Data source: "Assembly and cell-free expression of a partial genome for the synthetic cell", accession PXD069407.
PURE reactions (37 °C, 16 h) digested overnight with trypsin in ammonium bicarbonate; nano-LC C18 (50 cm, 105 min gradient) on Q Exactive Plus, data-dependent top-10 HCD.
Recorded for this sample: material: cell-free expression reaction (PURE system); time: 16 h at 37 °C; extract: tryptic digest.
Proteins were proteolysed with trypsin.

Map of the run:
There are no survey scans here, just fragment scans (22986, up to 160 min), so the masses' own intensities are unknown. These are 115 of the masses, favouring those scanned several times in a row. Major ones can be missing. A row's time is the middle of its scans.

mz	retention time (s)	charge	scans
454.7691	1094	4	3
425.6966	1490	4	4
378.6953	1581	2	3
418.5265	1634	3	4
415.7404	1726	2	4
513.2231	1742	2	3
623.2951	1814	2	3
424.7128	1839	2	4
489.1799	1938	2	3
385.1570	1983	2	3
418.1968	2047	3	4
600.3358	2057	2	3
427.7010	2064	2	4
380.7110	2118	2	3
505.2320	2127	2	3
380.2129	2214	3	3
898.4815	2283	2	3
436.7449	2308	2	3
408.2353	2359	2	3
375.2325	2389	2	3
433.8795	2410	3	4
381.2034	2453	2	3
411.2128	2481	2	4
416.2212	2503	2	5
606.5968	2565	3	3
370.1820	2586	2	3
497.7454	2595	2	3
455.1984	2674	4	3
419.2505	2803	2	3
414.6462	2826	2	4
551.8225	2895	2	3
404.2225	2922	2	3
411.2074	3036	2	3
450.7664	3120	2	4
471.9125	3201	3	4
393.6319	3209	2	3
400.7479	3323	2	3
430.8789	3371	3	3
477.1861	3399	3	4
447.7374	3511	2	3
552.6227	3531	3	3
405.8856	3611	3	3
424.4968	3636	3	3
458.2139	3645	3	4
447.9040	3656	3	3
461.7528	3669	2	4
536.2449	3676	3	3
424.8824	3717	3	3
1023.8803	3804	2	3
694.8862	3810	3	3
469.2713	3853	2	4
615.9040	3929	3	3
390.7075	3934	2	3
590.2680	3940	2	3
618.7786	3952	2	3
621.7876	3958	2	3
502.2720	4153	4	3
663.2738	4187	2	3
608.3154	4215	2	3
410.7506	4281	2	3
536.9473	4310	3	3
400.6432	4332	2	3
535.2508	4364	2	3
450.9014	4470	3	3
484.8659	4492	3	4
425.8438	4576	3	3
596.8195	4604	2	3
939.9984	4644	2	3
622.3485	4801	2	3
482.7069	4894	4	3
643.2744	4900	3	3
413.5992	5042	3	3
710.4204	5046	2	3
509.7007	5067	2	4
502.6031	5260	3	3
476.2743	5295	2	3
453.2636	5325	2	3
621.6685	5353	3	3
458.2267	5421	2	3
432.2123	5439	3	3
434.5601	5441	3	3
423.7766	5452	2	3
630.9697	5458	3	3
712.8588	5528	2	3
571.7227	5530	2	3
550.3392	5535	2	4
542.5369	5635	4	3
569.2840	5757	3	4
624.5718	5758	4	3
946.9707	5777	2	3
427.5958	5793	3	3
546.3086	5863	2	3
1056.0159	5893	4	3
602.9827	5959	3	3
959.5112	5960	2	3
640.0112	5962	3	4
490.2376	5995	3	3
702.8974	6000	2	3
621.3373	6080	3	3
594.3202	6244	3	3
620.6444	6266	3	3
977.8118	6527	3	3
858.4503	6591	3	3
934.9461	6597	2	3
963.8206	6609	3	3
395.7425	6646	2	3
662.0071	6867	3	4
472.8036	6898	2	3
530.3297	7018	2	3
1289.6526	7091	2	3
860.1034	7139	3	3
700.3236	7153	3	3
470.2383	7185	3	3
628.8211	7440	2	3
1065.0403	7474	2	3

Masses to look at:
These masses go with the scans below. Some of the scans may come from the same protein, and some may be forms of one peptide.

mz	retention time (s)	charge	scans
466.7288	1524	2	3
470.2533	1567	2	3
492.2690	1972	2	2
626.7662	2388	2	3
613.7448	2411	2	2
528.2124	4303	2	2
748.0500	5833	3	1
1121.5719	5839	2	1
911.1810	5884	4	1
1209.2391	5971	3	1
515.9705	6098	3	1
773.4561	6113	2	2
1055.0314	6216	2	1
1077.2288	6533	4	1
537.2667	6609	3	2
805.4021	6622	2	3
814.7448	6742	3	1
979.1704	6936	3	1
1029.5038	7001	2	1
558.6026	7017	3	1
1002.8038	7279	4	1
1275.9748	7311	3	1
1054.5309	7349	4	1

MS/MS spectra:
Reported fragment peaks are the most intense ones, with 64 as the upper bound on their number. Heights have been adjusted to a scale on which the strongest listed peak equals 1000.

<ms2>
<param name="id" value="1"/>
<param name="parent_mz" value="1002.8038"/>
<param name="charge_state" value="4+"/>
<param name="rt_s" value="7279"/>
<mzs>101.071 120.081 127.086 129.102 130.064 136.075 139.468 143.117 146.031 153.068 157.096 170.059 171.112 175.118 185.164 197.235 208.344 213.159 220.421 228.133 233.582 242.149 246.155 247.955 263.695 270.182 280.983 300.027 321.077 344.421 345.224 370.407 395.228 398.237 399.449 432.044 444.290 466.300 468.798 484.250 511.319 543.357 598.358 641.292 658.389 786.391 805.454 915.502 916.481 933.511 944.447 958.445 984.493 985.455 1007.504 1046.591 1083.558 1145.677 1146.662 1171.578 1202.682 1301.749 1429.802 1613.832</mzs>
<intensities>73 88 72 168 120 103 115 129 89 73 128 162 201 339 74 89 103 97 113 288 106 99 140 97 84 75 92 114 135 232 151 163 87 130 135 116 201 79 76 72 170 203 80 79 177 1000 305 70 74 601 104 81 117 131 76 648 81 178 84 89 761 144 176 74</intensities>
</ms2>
Labelled peaks:
1202.682 → y11
1046.591 → y9
933.511 → y8
175.118 → y1
805.454 → y7
228.133 → int VQ
543.357 → y5
444.290 → y4
171.112 → b2
1145.677 → y10
658.389 → y6
1429.802 → y14
511.319 → b5
129.102 → int VG-CO
345.224 → y3
1301.749 → y12
246.155 → y2
398.237 → b4
143.117 → a2
157.096 → int VG
984.493 → b10
242.149 → int QL
213.159 → int LV
120.081 → F immonium
1083.558 → b11
598.358 → b6
270.182 → b3
185.164 → int LV-CO
916.481 → y8-NH3
101.071 → Q immonium
915.502 → y8-H2O
Proposed peptide: GLVQLSEEGAVQVFRPISNNDLIVGAVGVLQFDVVVAR
Certainty: 0.99
Protein: Peptide chain release factor 3 (prfC, P0A7I6, Escherichia coli)

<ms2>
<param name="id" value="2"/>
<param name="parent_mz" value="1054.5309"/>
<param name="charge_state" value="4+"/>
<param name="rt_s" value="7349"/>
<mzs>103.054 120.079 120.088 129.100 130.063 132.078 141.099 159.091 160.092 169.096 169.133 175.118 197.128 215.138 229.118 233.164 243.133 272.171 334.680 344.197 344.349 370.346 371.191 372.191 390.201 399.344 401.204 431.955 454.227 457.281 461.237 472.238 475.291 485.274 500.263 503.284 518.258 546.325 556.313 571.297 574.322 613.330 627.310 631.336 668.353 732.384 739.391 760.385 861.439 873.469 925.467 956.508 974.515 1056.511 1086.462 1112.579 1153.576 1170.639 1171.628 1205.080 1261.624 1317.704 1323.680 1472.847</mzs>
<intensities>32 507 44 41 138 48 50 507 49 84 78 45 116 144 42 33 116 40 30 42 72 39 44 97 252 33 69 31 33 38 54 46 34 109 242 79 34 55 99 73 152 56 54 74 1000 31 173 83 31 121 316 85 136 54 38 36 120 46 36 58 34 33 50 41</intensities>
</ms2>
Labelled peaks:
668.353 → y6
120.079 → F immonium
159.091 → W immonium
925.467 → y8
390.201 → b3
500.263 → y4
739.391 → y7
574.322 → b5
215.138 → a2
974.515 → b9
873.469 → b8
1153.576 → y10
243.133 → b2
197.128 → int PV
485.274 → b4-H2O
556.313 → b5-H2O
372.191 → b3-H2O
956.508 → b9-H2O
169.096 → int AP
760.385 → b7
503.284 → b4
169.133 → int PV-CO
571.297 → y5
401.204 → int GEIT
1205.080 → y22 2+
613.330 → b6-H2O
546.325 → a5
1323.680 → y12
1170.639 → b11
175.118 → y1
371.191 → int LAGE
344.197 → int PVF
229.118 → int LD
272.171 → y2
475.291 → a4
1261.624 → y23 2+
1317.704 → b12
334.680 → y6 2+
Proposed peptide: ELFLAGEITPVFFGTALGNFGVDHMLDGLVEWAPAPMPR
Certainty: 0.99
Protein: Peptide chain release factor 3 (prfC, P0A7I6, Escherichia coli)

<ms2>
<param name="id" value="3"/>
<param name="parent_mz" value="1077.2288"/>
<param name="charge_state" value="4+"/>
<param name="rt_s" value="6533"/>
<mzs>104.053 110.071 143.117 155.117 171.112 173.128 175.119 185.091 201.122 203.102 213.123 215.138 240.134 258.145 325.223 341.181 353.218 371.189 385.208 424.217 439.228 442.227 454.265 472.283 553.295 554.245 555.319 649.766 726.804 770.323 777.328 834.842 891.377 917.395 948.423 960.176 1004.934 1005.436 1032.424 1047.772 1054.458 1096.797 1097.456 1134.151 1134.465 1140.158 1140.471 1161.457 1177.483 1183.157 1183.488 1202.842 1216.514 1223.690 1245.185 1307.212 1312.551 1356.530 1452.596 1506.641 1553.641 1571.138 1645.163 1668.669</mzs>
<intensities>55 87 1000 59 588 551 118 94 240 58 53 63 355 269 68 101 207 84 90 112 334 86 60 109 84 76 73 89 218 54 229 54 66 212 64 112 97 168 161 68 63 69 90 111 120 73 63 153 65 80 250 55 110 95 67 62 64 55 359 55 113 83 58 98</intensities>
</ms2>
Labelled peaks:
143.117 → a2
171.112 → b2
173.128 → int IS-CO
1452.596 → y12
240.134 → b3-H2O
439.228 → y3
258.145 → b3
1183.488 → y27 3+ isotope
201.122 → int IS
777.328 → y13 2+
726.804 → y12 2+
917.395 → y7
353.218 → b4-H2O
1005.436 → y17 2+ isotope
1032.424 → y8
1161.457 → y9
175.119 → y1
1553.641 → y13
472.283 → b5
1668.669 → y14
1004.934 → y17 2+
185.091 → int TT-H2O
649.766 → y10 2+
110.071 → H immonium
1571.138 → y24 2+
1183.157 → y27 3+
555.319 → b6-H2O
1096.797 → y25 3+
1047.772 → y24 3+
1245.185 → y29 3+
891.377 → y15 2+
1312.551 → y31 3+
215.138 → int IT
454.265 → b5-H2O
203.102 → int TT
104.053 → M immonium
770.323 → y6
834.842 → y14 2+
Proposed peptide: GISITTSVMQFPYHDC(gsh)LVNLLDTPGHEDFSEDTYR
Certainty: 0.75
Protein: Peptide chain release factor 3 (prfC, P0A7I6, Escherichia coli), if the peptide is right

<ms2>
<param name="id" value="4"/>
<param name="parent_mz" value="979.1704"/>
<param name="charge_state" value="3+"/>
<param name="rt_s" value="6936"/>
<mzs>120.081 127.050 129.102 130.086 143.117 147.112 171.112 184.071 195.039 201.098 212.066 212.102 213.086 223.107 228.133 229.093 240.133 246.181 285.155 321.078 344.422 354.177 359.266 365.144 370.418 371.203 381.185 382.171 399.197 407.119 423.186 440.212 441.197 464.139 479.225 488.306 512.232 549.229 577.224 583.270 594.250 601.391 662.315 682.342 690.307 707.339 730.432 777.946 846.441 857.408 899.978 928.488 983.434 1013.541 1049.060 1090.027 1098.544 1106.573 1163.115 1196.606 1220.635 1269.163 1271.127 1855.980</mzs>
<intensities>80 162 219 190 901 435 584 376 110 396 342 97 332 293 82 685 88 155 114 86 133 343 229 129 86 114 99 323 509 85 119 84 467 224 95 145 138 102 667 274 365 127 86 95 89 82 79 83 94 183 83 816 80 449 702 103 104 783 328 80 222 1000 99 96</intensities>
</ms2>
Labelled peaks:
1269.163 → y23 2+
143.117 → a2
928.488 → y16 2+
1106.573 → y20 2+
1049.060 → y19 2+
229.093 → int NN
171.112 → b2
399.197 → b4
441.197 → int PDLD
1013.541 → y18 2+
147.112 → y1
201.098 → int NN-CO
594.250 → b6-NH3
213.086 → int PD
1163.115 → y21 2+
382.171 → b4-NH3
583.270 → int PDLDAA
359.266 → y3
1220.635 → y22 2+
129.102 → y1-H2O
130.086 → y1-NH3
246.181 → y2
488.306 → y4
512.232 → int PDLDA
601.391 → y5
285.155 → b3
371.203 → a4
381.185 → b4-H2O
212.102 → int NP
1855.980 → y16
479.225 → b5-NH3
440.212 → int NPDL
899.978 → y15 2+
777.946 → y13 2+
228.133 → int LN
707.339 → b7-NH3
730.432 → y6
Proposed peptide: GLNNPDLDAAVGEDLAQQLRDELELVK
Certainty: 0.99
Protein: Peptide chain release factor 3 (prfC, P0A7I6, Escherichia coli)

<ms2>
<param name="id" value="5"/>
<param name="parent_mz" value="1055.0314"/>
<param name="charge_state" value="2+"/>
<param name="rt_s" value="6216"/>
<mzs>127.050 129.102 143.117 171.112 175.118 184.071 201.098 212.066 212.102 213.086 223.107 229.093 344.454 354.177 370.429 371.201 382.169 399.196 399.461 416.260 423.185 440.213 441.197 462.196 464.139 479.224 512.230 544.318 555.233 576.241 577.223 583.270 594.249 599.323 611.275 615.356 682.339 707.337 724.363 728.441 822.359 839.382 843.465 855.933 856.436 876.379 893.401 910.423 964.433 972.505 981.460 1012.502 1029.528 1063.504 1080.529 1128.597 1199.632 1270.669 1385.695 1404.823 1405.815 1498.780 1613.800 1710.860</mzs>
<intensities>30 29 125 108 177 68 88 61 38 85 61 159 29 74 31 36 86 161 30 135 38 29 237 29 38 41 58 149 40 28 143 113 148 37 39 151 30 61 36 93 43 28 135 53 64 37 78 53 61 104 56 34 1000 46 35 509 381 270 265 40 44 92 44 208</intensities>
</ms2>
Relative to scan 4, the neutral mass is about 826.44 Da lighter. The peaks in common include that scan's b2 and b4. Moved by the same mass, divided by the ion's charge: that scan's y16 to 1029.528 (y9 here), y23 2+ to 855.933 (y16 2+ here).
Labelled peaks:
1029.528 → y9
1128.597 → y10
1199.632 → y11
1270.669 → y12
1385.695 → y13
441.197 → int PDLD
1710.860 → y16
175.118 → y1
399.196 → b4
229.093 → int NN
615.356 → y5
544.318 → y4
594.249 → b6-NH3
416.260 → y3
843.465 → y7
143.117 → a2
583.270 → int PDLDAA
171.112 → b2
972.505 → y8
728.441 → y6
1498.780 → y14
201.098 → int NN-CO
382.169 → b4-NH3
213.086 → int PD
893.401 → b9-NH3
856.436 → y16 2+ isotope
707.337 → b7-NH3
964.433 → b10-NH3
512.230 → int PDLDA
981.460 → b10
910.423 → b9
855.933 → y16 2+
1063.504 → b11-NH3
1613.800 → y15
822.359 → b8-NH3
479.224 → b5-NH3
611.275 → b6
212.102 → int NP
724.363 → b7
371.201 → a4
1080.529 → b11
1012.502 → y9-NH3
440.213 → int NPDL
839.382 → b8
Proposed peptide: GLNNPDLDAAVGEDLAQQLR
Certainty: 0.99
Protein: Peptide chain release factor 3 (prfC, P0A7I6, Escherichia coli)

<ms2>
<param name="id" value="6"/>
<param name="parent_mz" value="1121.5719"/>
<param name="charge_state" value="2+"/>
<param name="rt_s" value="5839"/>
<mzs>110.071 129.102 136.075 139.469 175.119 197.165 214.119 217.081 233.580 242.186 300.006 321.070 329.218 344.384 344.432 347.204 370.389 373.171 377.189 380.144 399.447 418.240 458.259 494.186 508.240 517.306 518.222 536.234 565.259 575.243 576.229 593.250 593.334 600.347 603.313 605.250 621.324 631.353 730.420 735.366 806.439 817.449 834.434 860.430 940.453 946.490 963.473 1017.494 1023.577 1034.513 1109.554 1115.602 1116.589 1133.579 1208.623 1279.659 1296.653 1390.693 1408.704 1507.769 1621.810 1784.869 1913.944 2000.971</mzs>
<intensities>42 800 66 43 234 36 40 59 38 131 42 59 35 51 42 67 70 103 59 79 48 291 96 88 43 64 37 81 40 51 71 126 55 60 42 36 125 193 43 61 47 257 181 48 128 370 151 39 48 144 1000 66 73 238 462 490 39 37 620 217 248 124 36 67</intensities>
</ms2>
Labelled peaks:
1109.554 → y10
1408.704 → y13
1279.659 → y12
1208.623 → y11
946.490 → y9
418.240 → y4
817.449 → y8
1621.810 → y15
1133.579 → b10
175.119 → y1
1507.769 → y14
631.353 → y6
834.434 → b7
963.473 → b8
1034.513 → b9
242.186 → b2
621.324 → b5
1784.869 → y16
458.259 → b4
494.186 → int SEYN
380.144 → int SEY
2000.971 → y18
347.204 → y3
136.075 → Y immonium
517.306 → y5
735.366 → b6
217.081 → int SE
806.439 → a7
730.420 → y7
508.240 → int KSEY
603.313 → b5-H2O
214.119 → int NV
1017.494 → b9-NH3
1296.653 → b11
1390.693 → y13-H2O
1913.944 → y17
329.218 → b3
Proposed peptide: LKSEYNVEAVYESVNVATAR
Certainty: 0.99
Protein: Peptide chain release factor 3 (prfC, P0A7I6, Escherichia coli)

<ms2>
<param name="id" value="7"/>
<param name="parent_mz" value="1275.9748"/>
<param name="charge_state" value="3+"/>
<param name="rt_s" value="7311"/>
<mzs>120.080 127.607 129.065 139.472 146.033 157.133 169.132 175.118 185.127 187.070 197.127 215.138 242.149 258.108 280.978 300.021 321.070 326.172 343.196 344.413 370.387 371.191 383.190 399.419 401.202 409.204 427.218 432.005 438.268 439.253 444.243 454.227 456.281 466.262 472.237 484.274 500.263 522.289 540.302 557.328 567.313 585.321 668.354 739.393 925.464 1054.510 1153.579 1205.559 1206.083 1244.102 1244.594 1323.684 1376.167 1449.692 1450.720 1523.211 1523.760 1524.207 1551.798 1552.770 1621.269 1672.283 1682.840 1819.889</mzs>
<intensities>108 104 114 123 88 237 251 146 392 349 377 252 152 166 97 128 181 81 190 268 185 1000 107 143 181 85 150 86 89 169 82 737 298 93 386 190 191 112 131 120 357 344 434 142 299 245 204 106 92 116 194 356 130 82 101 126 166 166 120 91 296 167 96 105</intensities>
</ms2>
Compared with scan 2, the neutral mass is about 389.19 Da lighter. Shared peaks include scan 2's y1, y4, y6, y7, y8, y10 and y12. Moved by the same mass: scan 2's b5 to 185.127 (b2 here), b7 to 371.191 (b4 here), b8 to 484.274 (b5 here), b9 to 585.321 (b6 here).
Labelled peaks:
371.191 → b4
668.354 → y6
185.127 → b2
197.127 → int PV
567.313 → b6-H2O
1323.684 → y12
187.070 → int GE
585.321 → b6
925.464 → y8
456.281 → a5
215.138 → int IT
169.132 → int PV-CO
1054.510 → y9
157.133 → a2
1153.579 → y10
500.263 → y4
343.196 → a4
484.274 → b5
401.202 → int GEIT
258.108 → int AGE
242.149 → b3
175.118 → y1
739.393 → y7
1376.167 → y26 2+
557.328 → a6
1551.798 → y14
129.065 → int AG
120.080 → F immonium
1819.889 → y16
1682.840 → y15
466.262 → b5-H2O
1449.692 → y27 2+
Proposed peptide: LAGEITPVFFGTALGNFGVDHMLDGLVEWAPAPMPR
Certainty: 0.99
Protein: Peptide chain release factor 3 (prfC, P0A7I6, Escherichia coli)

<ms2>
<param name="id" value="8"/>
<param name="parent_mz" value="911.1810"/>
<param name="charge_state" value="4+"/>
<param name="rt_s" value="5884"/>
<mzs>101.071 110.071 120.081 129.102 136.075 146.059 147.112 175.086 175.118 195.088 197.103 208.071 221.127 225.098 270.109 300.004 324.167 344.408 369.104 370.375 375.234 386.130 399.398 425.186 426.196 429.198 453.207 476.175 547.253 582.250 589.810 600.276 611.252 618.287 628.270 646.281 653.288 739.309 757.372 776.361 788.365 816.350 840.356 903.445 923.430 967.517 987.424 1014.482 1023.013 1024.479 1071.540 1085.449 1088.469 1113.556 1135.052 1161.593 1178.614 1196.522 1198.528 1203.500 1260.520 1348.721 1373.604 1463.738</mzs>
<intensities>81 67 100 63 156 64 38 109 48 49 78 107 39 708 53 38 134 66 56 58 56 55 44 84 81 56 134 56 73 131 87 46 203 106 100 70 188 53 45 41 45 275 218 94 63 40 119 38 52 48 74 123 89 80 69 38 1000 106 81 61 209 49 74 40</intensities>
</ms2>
Labelled peaks:
225.098 → b2
816.350 → b7
840.356 → y7
1260.520 → y11
611.252 → y5
653.288 → b6
136.075 → Y immonium
324.167 → b3
453.207 → b4
582.250 → b5
1085.449 → b10
987.424 → y8
1196.522 → y11-CH4SO
120.081 → F immonium
1088.469 → y9
425.186 → y3
1198.528 → b11
101.071 → Q immonium
197.103 → a2
1373.604 → y12
547.253 → y5-CH4SO
1135.052 → b21 2+
110.071 → H immonium
129.102 → y1-H2O
923.430 → y8-CH4SO
1203.500 → y10
429.198 → int VEEA
739.309 → y6
270.109 → int PGD
195.088 → int HG
1024.479 → y9-CH4SO
776.361 → y7-CH4SO
1014.482 → b19 2+
147.112 → y1
Proposed peptide: SHVEEAYPGDILGLHNHGTIQIGDTFTQGEMM(ox)K
Certainty: 0.50
Not ruled out: SHVEEAYPGDILGLHNHGTIQIGDTFTQGEM(ox)MK (confidence 0.45)
Protein: Peptide chain release factor 3 (prfC, P0A7I6, Escherichia coli)

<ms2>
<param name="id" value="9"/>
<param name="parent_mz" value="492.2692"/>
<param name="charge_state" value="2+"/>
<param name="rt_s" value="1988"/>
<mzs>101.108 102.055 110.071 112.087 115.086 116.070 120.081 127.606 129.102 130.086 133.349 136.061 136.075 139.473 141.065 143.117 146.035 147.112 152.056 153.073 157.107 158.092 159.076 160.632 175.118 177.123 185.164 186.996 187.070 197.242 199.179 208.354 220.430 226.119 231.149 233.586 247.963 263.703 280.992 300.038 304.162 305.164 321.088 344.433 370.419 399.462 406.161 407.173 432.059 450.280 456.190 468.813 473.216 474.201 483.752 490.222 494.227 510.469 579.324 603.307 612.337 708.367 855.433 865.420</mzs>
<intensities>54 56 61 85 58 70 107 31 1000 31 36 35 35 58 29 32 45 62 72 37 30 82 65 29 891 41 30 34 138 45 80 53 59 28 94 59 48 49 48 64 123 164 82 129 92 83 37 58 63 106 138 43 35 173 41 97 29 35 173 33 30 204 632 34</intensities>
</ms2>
Labelled peaks:
175.118 → y1
855.433 → y6
708.367 → y5
579.324 → y4
120.081 → F immonium
450.280 → y3
112.087 → R-NH3 immonium
158.092 → y1-NH3
102.055 → E immonium
101.108 → a1
483.752 → precursor-NH3 2+
406.161 → int FEE
157.107 → y1-H2O
Proposed peptide: KFEEFKR
Certainty: 0.99
Protein: Peptide chain release factor 3 (prfC, P0A7I6, Escherichia coli)

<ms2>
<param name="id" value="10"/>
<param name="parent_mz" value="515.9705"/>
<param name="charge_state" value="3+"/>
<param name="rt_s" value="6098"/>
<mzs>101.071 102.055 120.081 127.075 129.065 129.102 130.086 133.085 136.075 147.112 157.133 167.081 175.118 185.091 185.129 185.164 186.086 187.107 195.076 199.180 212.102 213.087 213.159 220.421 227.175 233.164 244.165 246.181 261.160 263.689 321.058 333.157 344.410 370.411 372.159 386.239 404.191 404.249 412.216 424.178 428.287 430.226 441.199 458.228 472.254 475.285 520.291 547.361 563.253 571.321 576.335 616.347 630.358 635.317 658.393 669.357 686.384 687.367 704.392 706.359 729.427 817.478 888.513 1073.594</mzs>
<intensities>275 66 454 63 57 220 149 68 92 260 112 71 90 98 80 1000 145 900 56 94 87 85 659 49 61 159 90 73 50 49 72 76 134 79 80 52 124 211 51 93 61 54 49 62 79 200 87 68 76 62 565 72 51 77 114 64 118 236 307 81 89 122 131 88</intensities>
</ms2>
Labelled peaks:
185.164 → a2
213.159 → b2
576.335 → y6
120.081 → F immonium
704.392 → y7
101.071 → Q immonium
147.112 → y1
687.367 → y7-NH3
129.102 → y1-H2O
404.249 → y4
475.285 → y5
233.164 → int LF-CO
130.086 → y1-NH3
186.086 → int GQ
888.513 → y9
404.191 → int FGQA
817.478 → y8
686.384 → y7-H2O
658.393 → b6
157.133 → int AI-CO
199.180 → int LL-CO
729.427 → b7
1073.594 → y11
185.129 → int AI
333.157 → int FGQ
246.181 → y2
227.175 → int LL
129.065 → int AG
386.239 → y4-H2O
261.160 → int LF
Proposed peptide: VLLFGQAIQTAGTVK
Certainty: 0.99
Protein: Peptide chain release factor 3 (prfC, P0A7I6, Escherichia coli)

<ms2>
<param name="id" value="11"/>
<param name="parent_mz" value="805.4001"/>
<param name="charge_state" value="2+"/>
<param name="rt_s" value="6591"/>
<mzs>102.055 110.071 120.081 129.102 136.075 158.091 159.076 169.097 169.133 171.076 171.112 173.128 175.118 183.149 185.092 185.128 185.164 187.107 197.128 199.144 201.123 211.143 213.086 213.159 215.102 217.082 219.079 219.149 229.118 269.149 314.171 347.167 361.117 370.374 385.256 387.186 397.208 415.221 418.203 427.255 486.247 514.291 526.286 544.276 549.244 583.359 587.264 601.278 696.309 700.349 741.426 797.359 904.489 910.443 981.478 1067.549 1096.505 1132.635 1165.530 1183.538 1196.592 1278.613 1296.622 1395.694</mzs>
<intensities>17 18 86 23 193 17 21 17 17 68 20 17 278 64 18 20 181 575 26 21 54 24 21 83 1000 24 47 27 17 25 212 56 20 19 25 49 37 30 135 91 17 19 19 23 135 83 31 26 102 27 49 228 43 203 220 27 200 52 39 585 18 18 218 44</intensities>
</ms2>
Labelled peaks:
215.102 → b2
1183.538 → y11
187.107 → a2
175.118 → y1
797.359 → y7
981.478 → y9
1296.622 → y12
314.171 → b3
910.443 → y8
1096.505 → y10
185.164 → int VI-CO
549.244 → y5
418.203 → y4
696.309 → y6
427.255 → b4
120.081 → F immonium
213.159 → int VI
347.167 → y3
201.123 → int IS
387.186 → int ISDA
1395.694 → y13
1165.530 → y11-H2O
415.221 → int VISD
700.349 → b7
199.144 → int VV
185.128 → int AL
514.291 → b5
1278.613 → y12-H2O
173.128 → int IS-CO
158.091 → y1-NH3
Proposed peptide: DVVISDALTFMAGDR
Certainty: 0.99
Protein: Peptide chain release factor 3 (prfC, P0A7I6, Escherichia coli)

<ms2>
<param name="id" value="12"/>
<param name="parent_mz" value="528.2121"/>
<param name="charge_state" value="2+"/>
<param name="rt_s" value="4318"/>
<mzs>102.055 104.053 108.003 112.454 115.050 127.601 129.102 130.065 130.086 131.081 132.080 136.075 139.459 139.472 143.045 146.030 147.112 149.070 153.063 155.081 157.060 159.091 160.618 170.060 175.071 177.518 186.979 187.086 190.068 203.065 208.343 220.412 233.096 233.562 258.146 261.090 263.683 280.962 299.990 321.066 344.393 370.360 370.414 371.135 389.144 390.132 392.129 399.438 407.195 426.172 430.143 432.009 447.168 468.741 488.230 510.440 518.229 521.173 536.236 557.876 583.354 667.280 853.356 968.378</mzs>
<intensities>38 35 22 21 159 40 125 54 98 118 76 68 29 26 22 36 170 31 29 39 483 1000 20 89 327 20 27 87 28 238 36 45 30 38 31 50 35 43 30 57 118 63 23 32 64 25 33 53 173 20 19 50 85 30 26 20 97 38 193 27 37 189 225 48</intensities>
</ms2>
Labelled peaks:
159.091 → W immonium
175.071 → a2
203.065 → b2
853.356 → y6
536.236 → y4
667.280 → y5
407.195 → y3
147.112 → y1
129.102 → y1-H2O
130.086 → y1-NH3
518.229 → y4-H2O
447.168 → int WME
389.144 → b3
261.090 → int ME
968.378 → y7
521.173 → int MEME
102.055 → E immonium
104.053 → M immonium
392.129 → int MEM
371.135 → b3-H2O
258.146 → y2-H2O
233.096 → int ME-CO
390.132 → int EME
Proposed peptide: SDWMEMEK
Certainty: 0.99
Protein: Peptide chain release factor 3 (prfC, P0A7I6, Escherichia coli)

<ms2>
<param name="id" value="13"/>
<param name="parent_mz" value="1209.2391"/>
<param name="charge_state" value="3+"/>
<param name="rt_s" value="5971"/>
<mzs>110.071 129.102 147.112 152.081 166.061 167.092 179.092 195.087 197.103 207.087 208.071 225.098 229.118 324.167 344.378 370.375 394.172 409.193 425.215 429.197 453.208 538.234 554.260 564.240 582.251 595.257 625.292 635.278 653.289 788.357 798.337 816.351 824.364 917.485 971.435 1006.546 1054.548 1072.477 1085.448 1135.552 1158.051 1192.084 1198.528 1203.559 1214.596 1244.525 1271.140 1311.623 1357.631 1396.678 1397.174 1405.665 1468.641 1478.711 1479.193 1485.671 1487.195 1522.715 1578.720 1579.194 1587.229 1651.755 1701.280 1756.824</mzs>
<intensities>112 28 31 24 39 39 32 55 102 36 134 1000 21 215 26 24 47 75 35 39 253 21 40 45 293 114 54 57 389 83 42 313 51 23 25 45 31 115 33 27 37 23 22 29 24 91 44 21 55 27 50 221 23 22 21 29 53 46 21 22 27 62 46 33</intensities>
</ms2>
Labelled peaks:
225.098 → b2
653.289 → b6
816.351 → b7
582.251 → b5
453.208 → b4
1405.665 → y26 2+
324.167 → b3
1072.477 → y9
595.257 → y5
110.071 → H immonium
197.103 → a2
1244.525 → y11
788.357 → a7
409.193 → y3
1651.755 → y30 2+
635.278 → b6-H2O
195.087 → int HG
1357.631 → y12
625.292 → a6
1487.195 → y27 2+
824.364 → y7
1397.174 → y26-NH3 2+
1701.280 → y31 2+
1522.715 → y28 2+
564.240 → b5-H2O
1271.140 → y23 2+
798.337 → b7-H2O
554.260 → a5
429.197 → int VEEA
167.092 → int HG-CO
1158.051 → y21 2+
207.087 → b2-H2O
425.215 → a4
1085.448 → b10
1756.824 → y16
147.112 → y1
1203.559 → precursor-NH3 3+
1485.671 → y13
129.102 → y1-H2O
1587.229 → y29 2+
1396.678 → y26-H2O 2+
971.435 → y8
1214.596 → y22 2+
1468.641 → y13-NH3
1478.711 → y27-NH3 2+
1198.528 → b11
538.234 → y4
1311.623 → b12
1578.720 → y29-NH3 2+
229.118 → int VE
Proposed peptide: SHVEEAYPGDILGLHNHGTIQIGDTFTQGEMMK
Certainty: 0.99
Protein: Peptide chain release factor 3 (prfC, P0A7I6, Escherichia coli)

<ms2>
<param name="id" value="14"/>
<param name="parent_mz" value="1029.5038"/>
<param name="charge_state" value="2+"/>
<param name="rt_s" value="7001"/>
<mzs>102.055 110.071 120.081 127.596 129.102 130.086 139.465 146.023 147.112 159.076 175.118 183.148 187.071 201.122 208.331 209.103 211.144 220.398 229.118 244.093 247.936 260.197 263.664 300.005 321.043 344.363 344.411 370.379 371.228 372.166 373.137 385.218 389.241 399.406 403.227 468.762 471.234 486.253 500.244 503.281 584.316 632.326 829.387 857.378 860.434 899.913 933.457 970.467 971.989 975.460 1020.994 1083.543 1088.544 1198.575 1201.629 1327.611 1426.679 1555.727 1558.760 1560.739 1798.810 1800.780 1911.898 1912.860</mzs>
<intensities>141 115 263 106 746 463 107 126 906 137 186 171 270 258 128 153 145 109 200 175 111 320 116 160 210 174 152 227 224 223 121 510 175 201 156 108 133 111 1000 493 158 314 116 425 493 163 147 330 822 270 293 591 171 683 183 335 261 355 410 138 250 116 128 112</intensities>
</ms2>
Labelled peaks:
500.244 → b4
147.112 → y1
971.989 → y16 2+
129.102 → y1-H2O
1198.575 → b10
1083.543 → b9
385.218 → b3
503.281 → y4
860.434 → y7
130.086 → y1-NH3
857.378 → b7
1558.760 → y13
1555.727 → b13
1327.611 → b11
970.467 → b8
260.197 → y2
632.326 → y5
1020.994 → precursor-NH3 2+
975.460 → y8
1426.679 → b12
201.122 → a2
1798.810 → b15
371.228 → y3-H2O
229.118 → b2
1201.629 → y10
244.093 → int EN
389.241 → y3
1088.544 → y9
899.913 → b15 2+
102.055 → E immonium
1911.898 → b16
373.137 → int ENE
829.387 → a7
486.253 → y4-NH3
Proposed peptide: DIRDPMELLDEVENELK
Certainty: 0.99
Protein: Peptide chain release factor 3 (prfC, P0A7I6, Escherichia coli)

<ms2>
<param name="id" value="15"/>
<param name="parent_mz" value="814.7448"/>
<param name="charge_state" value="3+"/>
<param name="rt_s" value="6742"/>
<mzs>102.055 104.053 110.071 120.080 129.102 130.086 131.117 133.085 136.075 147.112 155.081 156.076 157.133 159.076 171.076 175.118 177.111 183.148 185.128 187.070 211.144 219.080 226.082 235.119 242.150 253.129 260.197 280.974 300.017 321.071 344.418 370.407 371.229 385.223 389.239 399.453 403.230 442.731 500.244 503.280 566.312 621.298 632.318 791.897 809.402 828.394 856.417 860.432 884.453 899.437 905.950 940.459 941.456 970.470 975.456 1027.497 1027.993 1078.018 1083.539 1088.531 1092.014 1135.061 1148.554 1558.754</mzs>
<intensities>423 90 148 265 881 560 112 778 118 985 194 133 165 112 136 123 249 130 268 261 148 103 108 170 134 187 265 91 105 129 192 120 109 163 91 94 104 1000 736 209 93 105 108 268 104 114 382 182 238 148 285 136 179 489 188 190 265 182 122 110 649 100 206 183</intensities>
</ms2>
Relative to scan 14, the neutral mass is about 384.22 Da heavier. The peaks in common include scan 14's y2, y3, y4, y5, y7, y8, y9 and y13. Moved by the same mass, divided by the ion's charge: that scan's b4 to 884.453 (b7 here), b15 2+ to 1092.014 (b18 2+ here).
Labelled peaks:
442.731 → b7 2+
147.112 → y1
129.102 → y1-H2O
500.244 → b4
1092.014 → b18 2+
130.086 → y1-NH3
970.470 → b16 2+
102.055 → E immonium
856.417 → b14 2+
905.950 → b15 2+
791.897 → b13 2+
260.197 → y2
1027.993 → b17 2+ isotope
884.453 → b7
503.280 → y4
1148.554 → b19 2+
1027.497 → b17 2+
975.456 → y8
1558.754 → y13
860.432 → y7
828.394 → y14-H2O 2+
1088.531 → y9
371.229 → y3-H2O
632.318 → y5
621.298 → b10 2+
389.239 → y3
104.053 → M immonium
Proposed peptide: LDRDIRDPMELLDEVENELK
Certainty: 0.99
Protein: Peptide chain release factor 3 (prfC, P0A7I6, Escherichia coli)

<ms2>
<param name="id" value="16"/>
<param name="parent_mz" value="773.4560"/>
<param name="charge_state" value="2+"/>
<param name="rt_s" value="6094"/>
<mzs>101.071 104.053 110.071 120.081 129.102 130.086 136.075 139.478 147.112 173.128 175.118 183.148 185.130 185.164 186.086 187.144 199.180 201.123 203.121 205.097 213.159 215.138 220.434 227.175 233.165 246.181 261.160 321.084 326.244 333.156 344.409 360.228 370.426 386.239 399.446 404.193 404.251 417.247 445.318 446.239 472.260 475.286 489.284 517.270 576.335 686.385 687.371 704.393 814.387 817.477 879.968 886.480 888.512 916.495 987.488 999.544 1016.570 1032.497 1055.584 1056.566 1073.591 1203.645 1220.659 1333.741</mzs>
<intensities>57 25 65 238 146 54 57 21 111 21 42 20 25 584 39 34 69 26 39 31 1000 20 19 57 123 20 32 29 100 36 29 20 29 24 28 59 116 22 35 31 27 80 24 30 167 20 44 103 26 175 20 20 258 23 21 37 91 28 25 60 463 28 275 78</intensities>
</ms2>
Same neutral mass as scan 10, in a different charge state and at about the same time. Shared peaks include that scan's y2, y4, y5, y6, y7, y8, y9 and y11.
Labelled peaks:
213.159 → b2
185.164 → a2
1073.591 → y11
1220.659 → y12
888.512 → y9
120.081 → F immonium
817.477 → y8
576.335 → y6
129.102 → y1-H2O
233.165 → int LF-CO
404.251 → y4
147.112 → y1
704.393 → y7
326.244 → b3
1016.570 → y10
475.286 → y5
1333.741 → y13
199.180 → int LL-CO
1056.566 → y11-NH3
404.193 → int FGQA
101.071 → Q immonium
227.175 → int LL
130.086 → y1-NH3
687.371 → y7-NH3
186.086 → int GQ
999.544 → y10-NH3
333.156 → int FGQ
261.160 → int LF
446.239 → int LFGQ
205.097 → int FG
1203.645 → y12-NH3
201.123 → int TV
1055.584 → y11-H2O
386.239 → y4-H2O
173.128 → int TV-CO
686.385 → y7-H2O
246.181 → y2
Proposed peptide: VLLFGQAIQTAGTVK
Certainty: 0.99
Protein: Peptide chain release factor 3 (prfC, P0A7I6, Escherichia coli)

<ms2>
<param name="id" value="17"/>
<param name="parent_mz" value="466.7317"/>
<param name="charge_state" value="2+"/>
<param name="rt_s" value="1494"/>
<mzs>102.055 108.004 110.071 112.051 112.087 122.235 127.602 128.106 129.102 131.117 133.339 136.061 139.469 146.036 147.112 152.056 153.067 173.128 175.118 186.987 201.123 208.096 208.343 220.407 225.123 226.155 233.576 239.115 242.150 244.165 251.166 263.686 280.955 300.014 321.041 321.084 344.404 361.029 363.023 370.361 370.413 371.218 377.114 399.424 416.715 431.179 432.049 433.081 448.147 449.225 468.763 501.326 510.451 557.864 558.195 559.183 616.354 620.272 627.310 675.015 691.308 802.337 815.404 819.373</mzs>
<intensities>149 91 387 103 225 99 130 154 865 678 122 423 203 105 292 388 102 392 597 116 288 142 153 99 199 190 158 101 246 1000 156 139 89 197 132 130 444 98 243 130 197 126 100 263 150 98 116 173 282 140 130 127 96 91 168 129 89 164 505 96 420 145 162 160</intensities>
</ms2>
Labelled peaks:
244.165 → y2
129.102 → y1-H2O
627.310 → y6-CH4SO
691.308 → y6
147.112 → y1
242.150 → b2
225.123 → b2-NH3
226.155 → y2-H2O
620.272 → y5
819.373 → y7
802.337 → y7-NH3
Proposed peptide: IQANM(ox)DPK
Certainty: 0.90
Protein: Peptide chain release factor 3 (prfC, P0A7I6, Escherichia coli)

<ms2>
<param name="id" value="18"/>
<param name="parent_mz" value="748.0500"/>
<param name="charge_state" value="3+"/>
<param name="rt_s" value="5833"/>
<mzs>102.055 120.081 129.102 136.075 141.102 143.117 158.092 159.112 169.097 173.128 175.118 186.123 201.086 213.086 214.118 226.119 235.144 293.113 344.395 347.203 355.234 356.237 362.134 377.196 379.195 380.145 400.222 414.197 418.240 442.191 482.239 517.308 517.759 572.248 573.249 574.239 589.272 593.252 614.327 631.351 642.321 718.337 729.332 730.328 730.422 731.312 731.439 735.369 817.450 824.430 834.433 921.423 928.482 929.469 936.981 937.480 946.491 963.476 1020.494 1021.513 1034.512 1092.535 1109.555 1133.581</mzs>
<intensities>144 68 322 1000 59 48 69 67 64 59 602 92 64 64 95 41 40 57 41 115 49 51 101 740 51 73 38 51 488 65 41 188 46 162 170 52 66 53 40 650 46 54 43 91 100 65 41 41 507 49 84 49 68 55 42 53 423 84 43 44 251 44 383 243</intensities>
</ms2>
Same neutral mass as scan 6, in a different charge state and at about the same time. Recurring here: that scan's y3, y4, y5, y6, y7, y8, y9 and y10.
Labelled peaks:
136.075 → Y immonium
631.351 → y6
175.118 → y1
817.450 → y8
418.240 → y4
946.491 → y9
1109.555 → y10
1034.512 → b9
1133.581 → b10
517.308 → y5
102.055 → E immonium
347.203 → y3
362.134 → int SEY-H2O
730.422 → y7
214.118 → int NV
186.123 → int NV-CO
834.433 → b7
963.476 → b8
380.145 → int SEY
158.092 → y1-NH3
928.482 → y9-H2O
201.086 → int EA
293.113 → int EY
929.469 → y9-NH3
718.337 → b6-NH3
414.197 → int NVEA
517.759 → b9 2+
1092.535 → y10-NH3
482.239 → b8 2+
735.369 → b6
614.327 → y6-NH3
400.222 → y8-H2O 2+
Proposed peptide: LKSEYNVEAVYESVNVATAR
Certainty: 0.98
Protein: Peptide chain release factor 3 (prfC, P0A7I6, Escherichia coli)

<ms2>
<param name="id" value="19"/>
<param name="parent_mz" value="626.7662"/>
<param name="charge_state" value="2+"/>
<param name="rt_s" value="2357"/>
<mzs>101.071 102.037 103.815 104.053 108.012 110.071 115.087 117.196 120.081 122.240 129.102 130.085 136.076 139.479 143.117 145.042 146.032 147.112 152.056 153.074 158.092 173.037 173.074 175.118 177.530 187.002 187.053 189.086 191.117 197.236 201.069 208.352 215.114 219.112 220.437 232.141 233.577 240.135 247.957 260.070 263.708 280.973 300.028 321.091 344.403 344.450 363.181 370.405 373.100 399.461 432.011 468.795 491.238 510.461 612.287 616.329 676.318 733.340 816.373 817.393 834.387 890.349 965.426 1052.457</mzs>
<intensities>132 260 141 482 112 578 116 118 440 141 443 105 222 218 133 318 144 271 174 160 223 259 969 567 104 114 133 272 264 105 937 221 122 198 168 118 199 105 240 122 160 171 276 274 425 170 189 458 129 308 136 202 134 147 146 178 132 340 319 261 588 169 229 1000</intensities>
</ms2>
Labelled peaks: no assignments
Proposed peptide: not identified

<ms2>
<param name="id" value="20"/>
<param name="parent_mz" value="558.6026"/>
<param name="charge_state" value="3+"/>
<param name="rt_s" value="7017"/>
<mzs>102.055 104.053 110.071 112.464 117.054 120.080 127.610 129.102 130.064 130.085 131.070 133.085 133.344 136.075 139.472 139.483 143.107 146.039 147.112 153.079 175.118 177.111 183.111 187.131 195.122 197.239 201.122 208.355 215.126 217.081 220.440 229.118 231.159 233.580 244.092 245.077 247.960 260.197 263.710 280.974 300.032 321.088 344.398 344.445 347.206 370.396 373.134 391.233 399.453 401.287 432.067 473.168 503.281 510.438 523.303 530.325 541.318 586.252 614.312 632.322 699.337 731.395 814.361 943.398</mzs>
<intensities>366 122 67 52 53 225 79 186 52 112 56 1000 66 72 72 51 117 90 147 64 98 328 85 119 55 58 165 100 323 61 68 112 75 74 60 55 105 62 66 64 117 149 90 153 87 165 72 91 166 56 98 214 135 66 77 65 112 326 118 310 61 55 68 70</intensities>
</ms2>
Compared with scan 14, the neutral mass is about 384.21 Da lighter. Recurring here: that scan's y1, y2, y4 and y5. Moved by the same mass: scan 14's b7 to 473.168 (b4 here), b8 to 586.252 (b5 here), b9 to 699.337 (b6 here), b10 to 814.361 (b7 here), b11 to 943.398 (b8 here).
Labelled peaks:
102.055 → E immonium
586.252 → b5
632.322 → y5
473.168 → b4
129.102 → y1-H2O
147.112 → y1
503.281 → y4
104.053 → M immonium
614.312 → y5-H2O
130.085 → y1-NH3
373.134 → int ENE
943.398 → b8
814.361 → b7
260.197 → y2
699.337 → b6
195.122 → y3 2+
731.395 → y6
Proposed peptide: DPMELLDEVENELK
Certainty: 0.99
Protein: Peptide chain release factor 3 (prfC, P0A7I6, Escherichia coli)

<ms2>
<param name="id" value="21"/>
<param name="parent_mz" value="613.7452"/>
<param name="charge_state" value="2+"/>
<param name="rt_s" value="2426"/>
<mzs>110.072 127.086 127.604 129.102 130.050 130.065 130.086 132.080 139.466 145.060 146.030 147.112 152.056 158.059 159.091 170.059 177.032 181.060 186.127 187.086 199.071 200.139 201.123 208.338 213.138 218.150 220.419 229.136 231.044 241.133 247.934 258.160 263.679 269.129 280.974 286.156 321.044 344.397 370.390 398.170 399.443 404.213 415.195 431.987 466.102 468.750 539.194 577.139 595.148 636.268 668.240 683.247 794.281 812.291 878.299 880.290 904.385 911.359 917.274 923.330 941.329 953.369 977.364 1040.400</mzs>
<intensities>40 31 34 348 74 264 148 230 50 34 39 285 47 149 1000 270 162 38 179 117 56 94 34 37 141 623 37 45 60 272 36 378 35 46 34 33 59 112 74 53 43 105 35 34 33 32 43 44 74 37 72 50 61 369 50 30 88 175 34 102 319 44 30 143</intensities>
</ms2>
Labelled peaks:
159.091 → W immonium
218.150 → y2
258.160 → a2
812.291 → y5
129.102 → y1-H2O
941.329 → y6
147.112 → y1
130.086 → y1-NH3
1040.400 → y7
404.213 → y4
923.330 → y6-H2O
200.139 → y2-H2O
595.148 → int C(gsh)AD
794.281 → y5-H2O
415.195 → b3
201.123 → y2-NH3
286.156 → b2
Proposed peptide: WVEC(gsh)ADAK
Certainty: 0.90
Protein: Peptide chain release factor 3 (prfC, P0A7I6, Escherichia coli)

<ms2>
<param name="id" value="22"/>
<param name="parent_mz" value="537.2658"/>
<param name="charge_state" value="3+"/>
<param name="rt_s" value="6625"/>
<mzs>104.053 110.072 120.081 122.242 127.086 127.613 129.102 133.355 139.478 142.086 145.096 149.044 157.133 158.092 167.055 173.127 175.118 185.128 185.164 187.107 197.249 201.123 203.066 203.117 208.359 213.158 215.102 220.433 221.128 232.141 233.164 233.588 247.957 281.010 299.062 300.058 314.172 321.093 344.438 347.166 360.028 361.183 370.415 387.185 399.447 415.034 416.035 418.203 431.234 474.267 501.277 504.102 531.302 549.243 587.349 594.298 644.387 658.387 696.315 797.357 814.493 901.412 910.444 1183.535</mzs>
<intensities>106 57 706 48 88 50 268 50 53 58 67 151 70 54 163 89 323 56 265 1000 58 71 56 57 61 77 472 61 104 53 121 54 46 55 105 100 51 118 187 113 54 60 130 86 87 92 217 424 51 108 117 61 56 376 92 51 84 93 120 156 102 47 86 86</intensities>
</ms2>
Same neutral mass as scan 11, at another charge. Shared peaks include scan 11's y1, y3, y4, y5, y6, y7, y8 and y11.
Labelled peaks:
187.107 → a2
120.081 → F immonium
215.102 → b2
418.203 → y4
549.243 → y5
175.118 → y1
185.164 → int VI-CO
797.357 → y7
696.315 → y6
347.166 → y3
104.053 → M immonium
173.127 → int IS-CO
1183.535 → y11
387.185 → int ISDA
910.444 → y8
213.158 → int VI
201.123 → int IS
157.133 → int AL-CO
203.066 → int SD
185.128 → int AL
158.092 → y1-NH3
314.172 → b3
Proposed peptide: DVVISDALTFMAGDR
Certainty: 0.99
Protein: Peptide chain release factor 3 (prfC, P0A7I6, Escherichia coli)

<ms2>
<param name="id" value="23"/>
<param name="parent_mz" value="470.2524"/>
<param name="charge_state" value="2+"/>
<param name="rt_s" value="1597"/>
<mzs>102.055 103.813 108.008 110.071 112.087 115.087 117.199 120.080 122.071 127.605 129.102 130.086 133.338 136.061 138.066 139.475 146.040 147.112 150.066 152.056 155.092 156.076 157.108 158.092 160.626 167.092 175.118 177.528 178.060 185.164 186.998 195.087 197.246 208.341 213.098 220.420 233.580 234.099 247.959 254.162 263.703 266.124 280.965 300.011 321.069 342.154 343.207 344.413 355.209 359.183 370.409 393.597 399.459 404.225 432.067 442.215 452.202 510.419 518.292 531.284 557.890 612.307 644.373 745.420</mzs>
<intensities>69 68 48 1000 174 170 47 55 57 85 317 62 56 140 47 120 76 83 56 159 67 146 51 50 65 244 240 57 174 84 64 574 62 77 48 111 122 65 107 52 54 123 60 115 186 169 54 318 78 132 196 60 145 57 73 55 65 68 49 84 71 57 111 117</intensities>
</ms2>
Labelled peaks:
110.071 → H immonium
195.087 → b2
167.092 → a2
175.118 → y1
112.087 → R-NH3 immonium
745.420 → y6
644.373 → y5
531.284 → y4
102.055 → E immonium
157.108 → y1-H2O
158.092 → y1-NH3
Proposed peptide: GHTIQEVR
Certainty: 0.99
Protein: Peptide chain release factor 3 (prfC, P0A7I6, Escherichia coli)

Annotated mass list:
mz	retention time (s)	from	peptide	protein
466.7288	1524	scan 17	IQANM(ox)DPK	prfC
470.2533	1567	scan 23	GHTIQEVR	prfC
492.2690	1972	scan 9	KFEEFKR	prfC
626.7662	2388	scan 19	unlabelled	-
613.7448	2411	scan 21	WVEC(gsh)ADAK	prfC
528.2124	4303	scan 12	SDWMEMEK	prfC
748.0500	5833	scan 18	LKSEYNVEAVYESVNVATAR	prfC
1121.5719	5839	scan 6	LKSEYNVEAVYESVNVATAR	prfC
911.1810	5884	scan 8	SHVEEAYPGDILGLHNHGTIQIGDTFTQGEMM(ox)K (site uncertain)	prfC
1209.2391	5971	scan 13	SHVEEAYPGDILGLHNHGTIQIGDTFTQGEMMK	prfC
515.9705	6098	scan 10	VLLFGQAIQTAGTVK	prfC
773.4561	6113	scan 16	VLLFGQAIQTAGTVK	prfC
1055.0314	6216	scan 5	GLNNPDLDAAVGEDLAQQLR	prfC
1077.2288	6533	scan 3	GISITTSVMQFPYHDC(gsh)LVNLLDTPGHEDFSEDTYR (uncertain)	prfC, if the peptide is right
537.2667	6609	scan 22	DVVISDALTFMAGDR	prfC
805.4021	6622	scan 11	DVVISDALTFMAGDR	prfC
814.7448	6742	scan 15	LDRDIRDPMELLDEVENELK	prfC
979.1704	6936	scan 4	GLNNPDLDAAVGEDLAQQLRDELELVK	prfC
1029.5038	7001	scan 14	DIRDPMELLDEVENELK	prfC
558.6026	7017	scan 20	DPMELLDEVENELK	prfC
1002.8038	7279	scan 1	GLVQLSEEGAVQVFRPISNNDLIVGAVGVLQFDVVVAR	prfC
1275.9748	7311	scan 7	LAGEITPVFFGTALGNFGVDHMLDGLVEWAPAPMPR	prfC
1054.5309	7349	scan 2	ELFLAGEITPVFFGTALGNFGVDHMLDGLVEWAPAPMPR	prfC

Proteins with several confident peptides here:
- Scans 1, 2, 4, 5, 6, 7, 8, 9, 10, 11, 12, 13, 14, 15, 16, 17, 18, 20, 21, 22 and 23: 17 peptides of Peptide chain release factor 3 (prfC, P0A7I6, Escherichia coli). These scans cover residues 33-47, 57-64, 144-163, 198-205, 209-235, 244-282, 303-310, 339-386 and 415-487 of its 529 residues. Scan 3 may belong here too.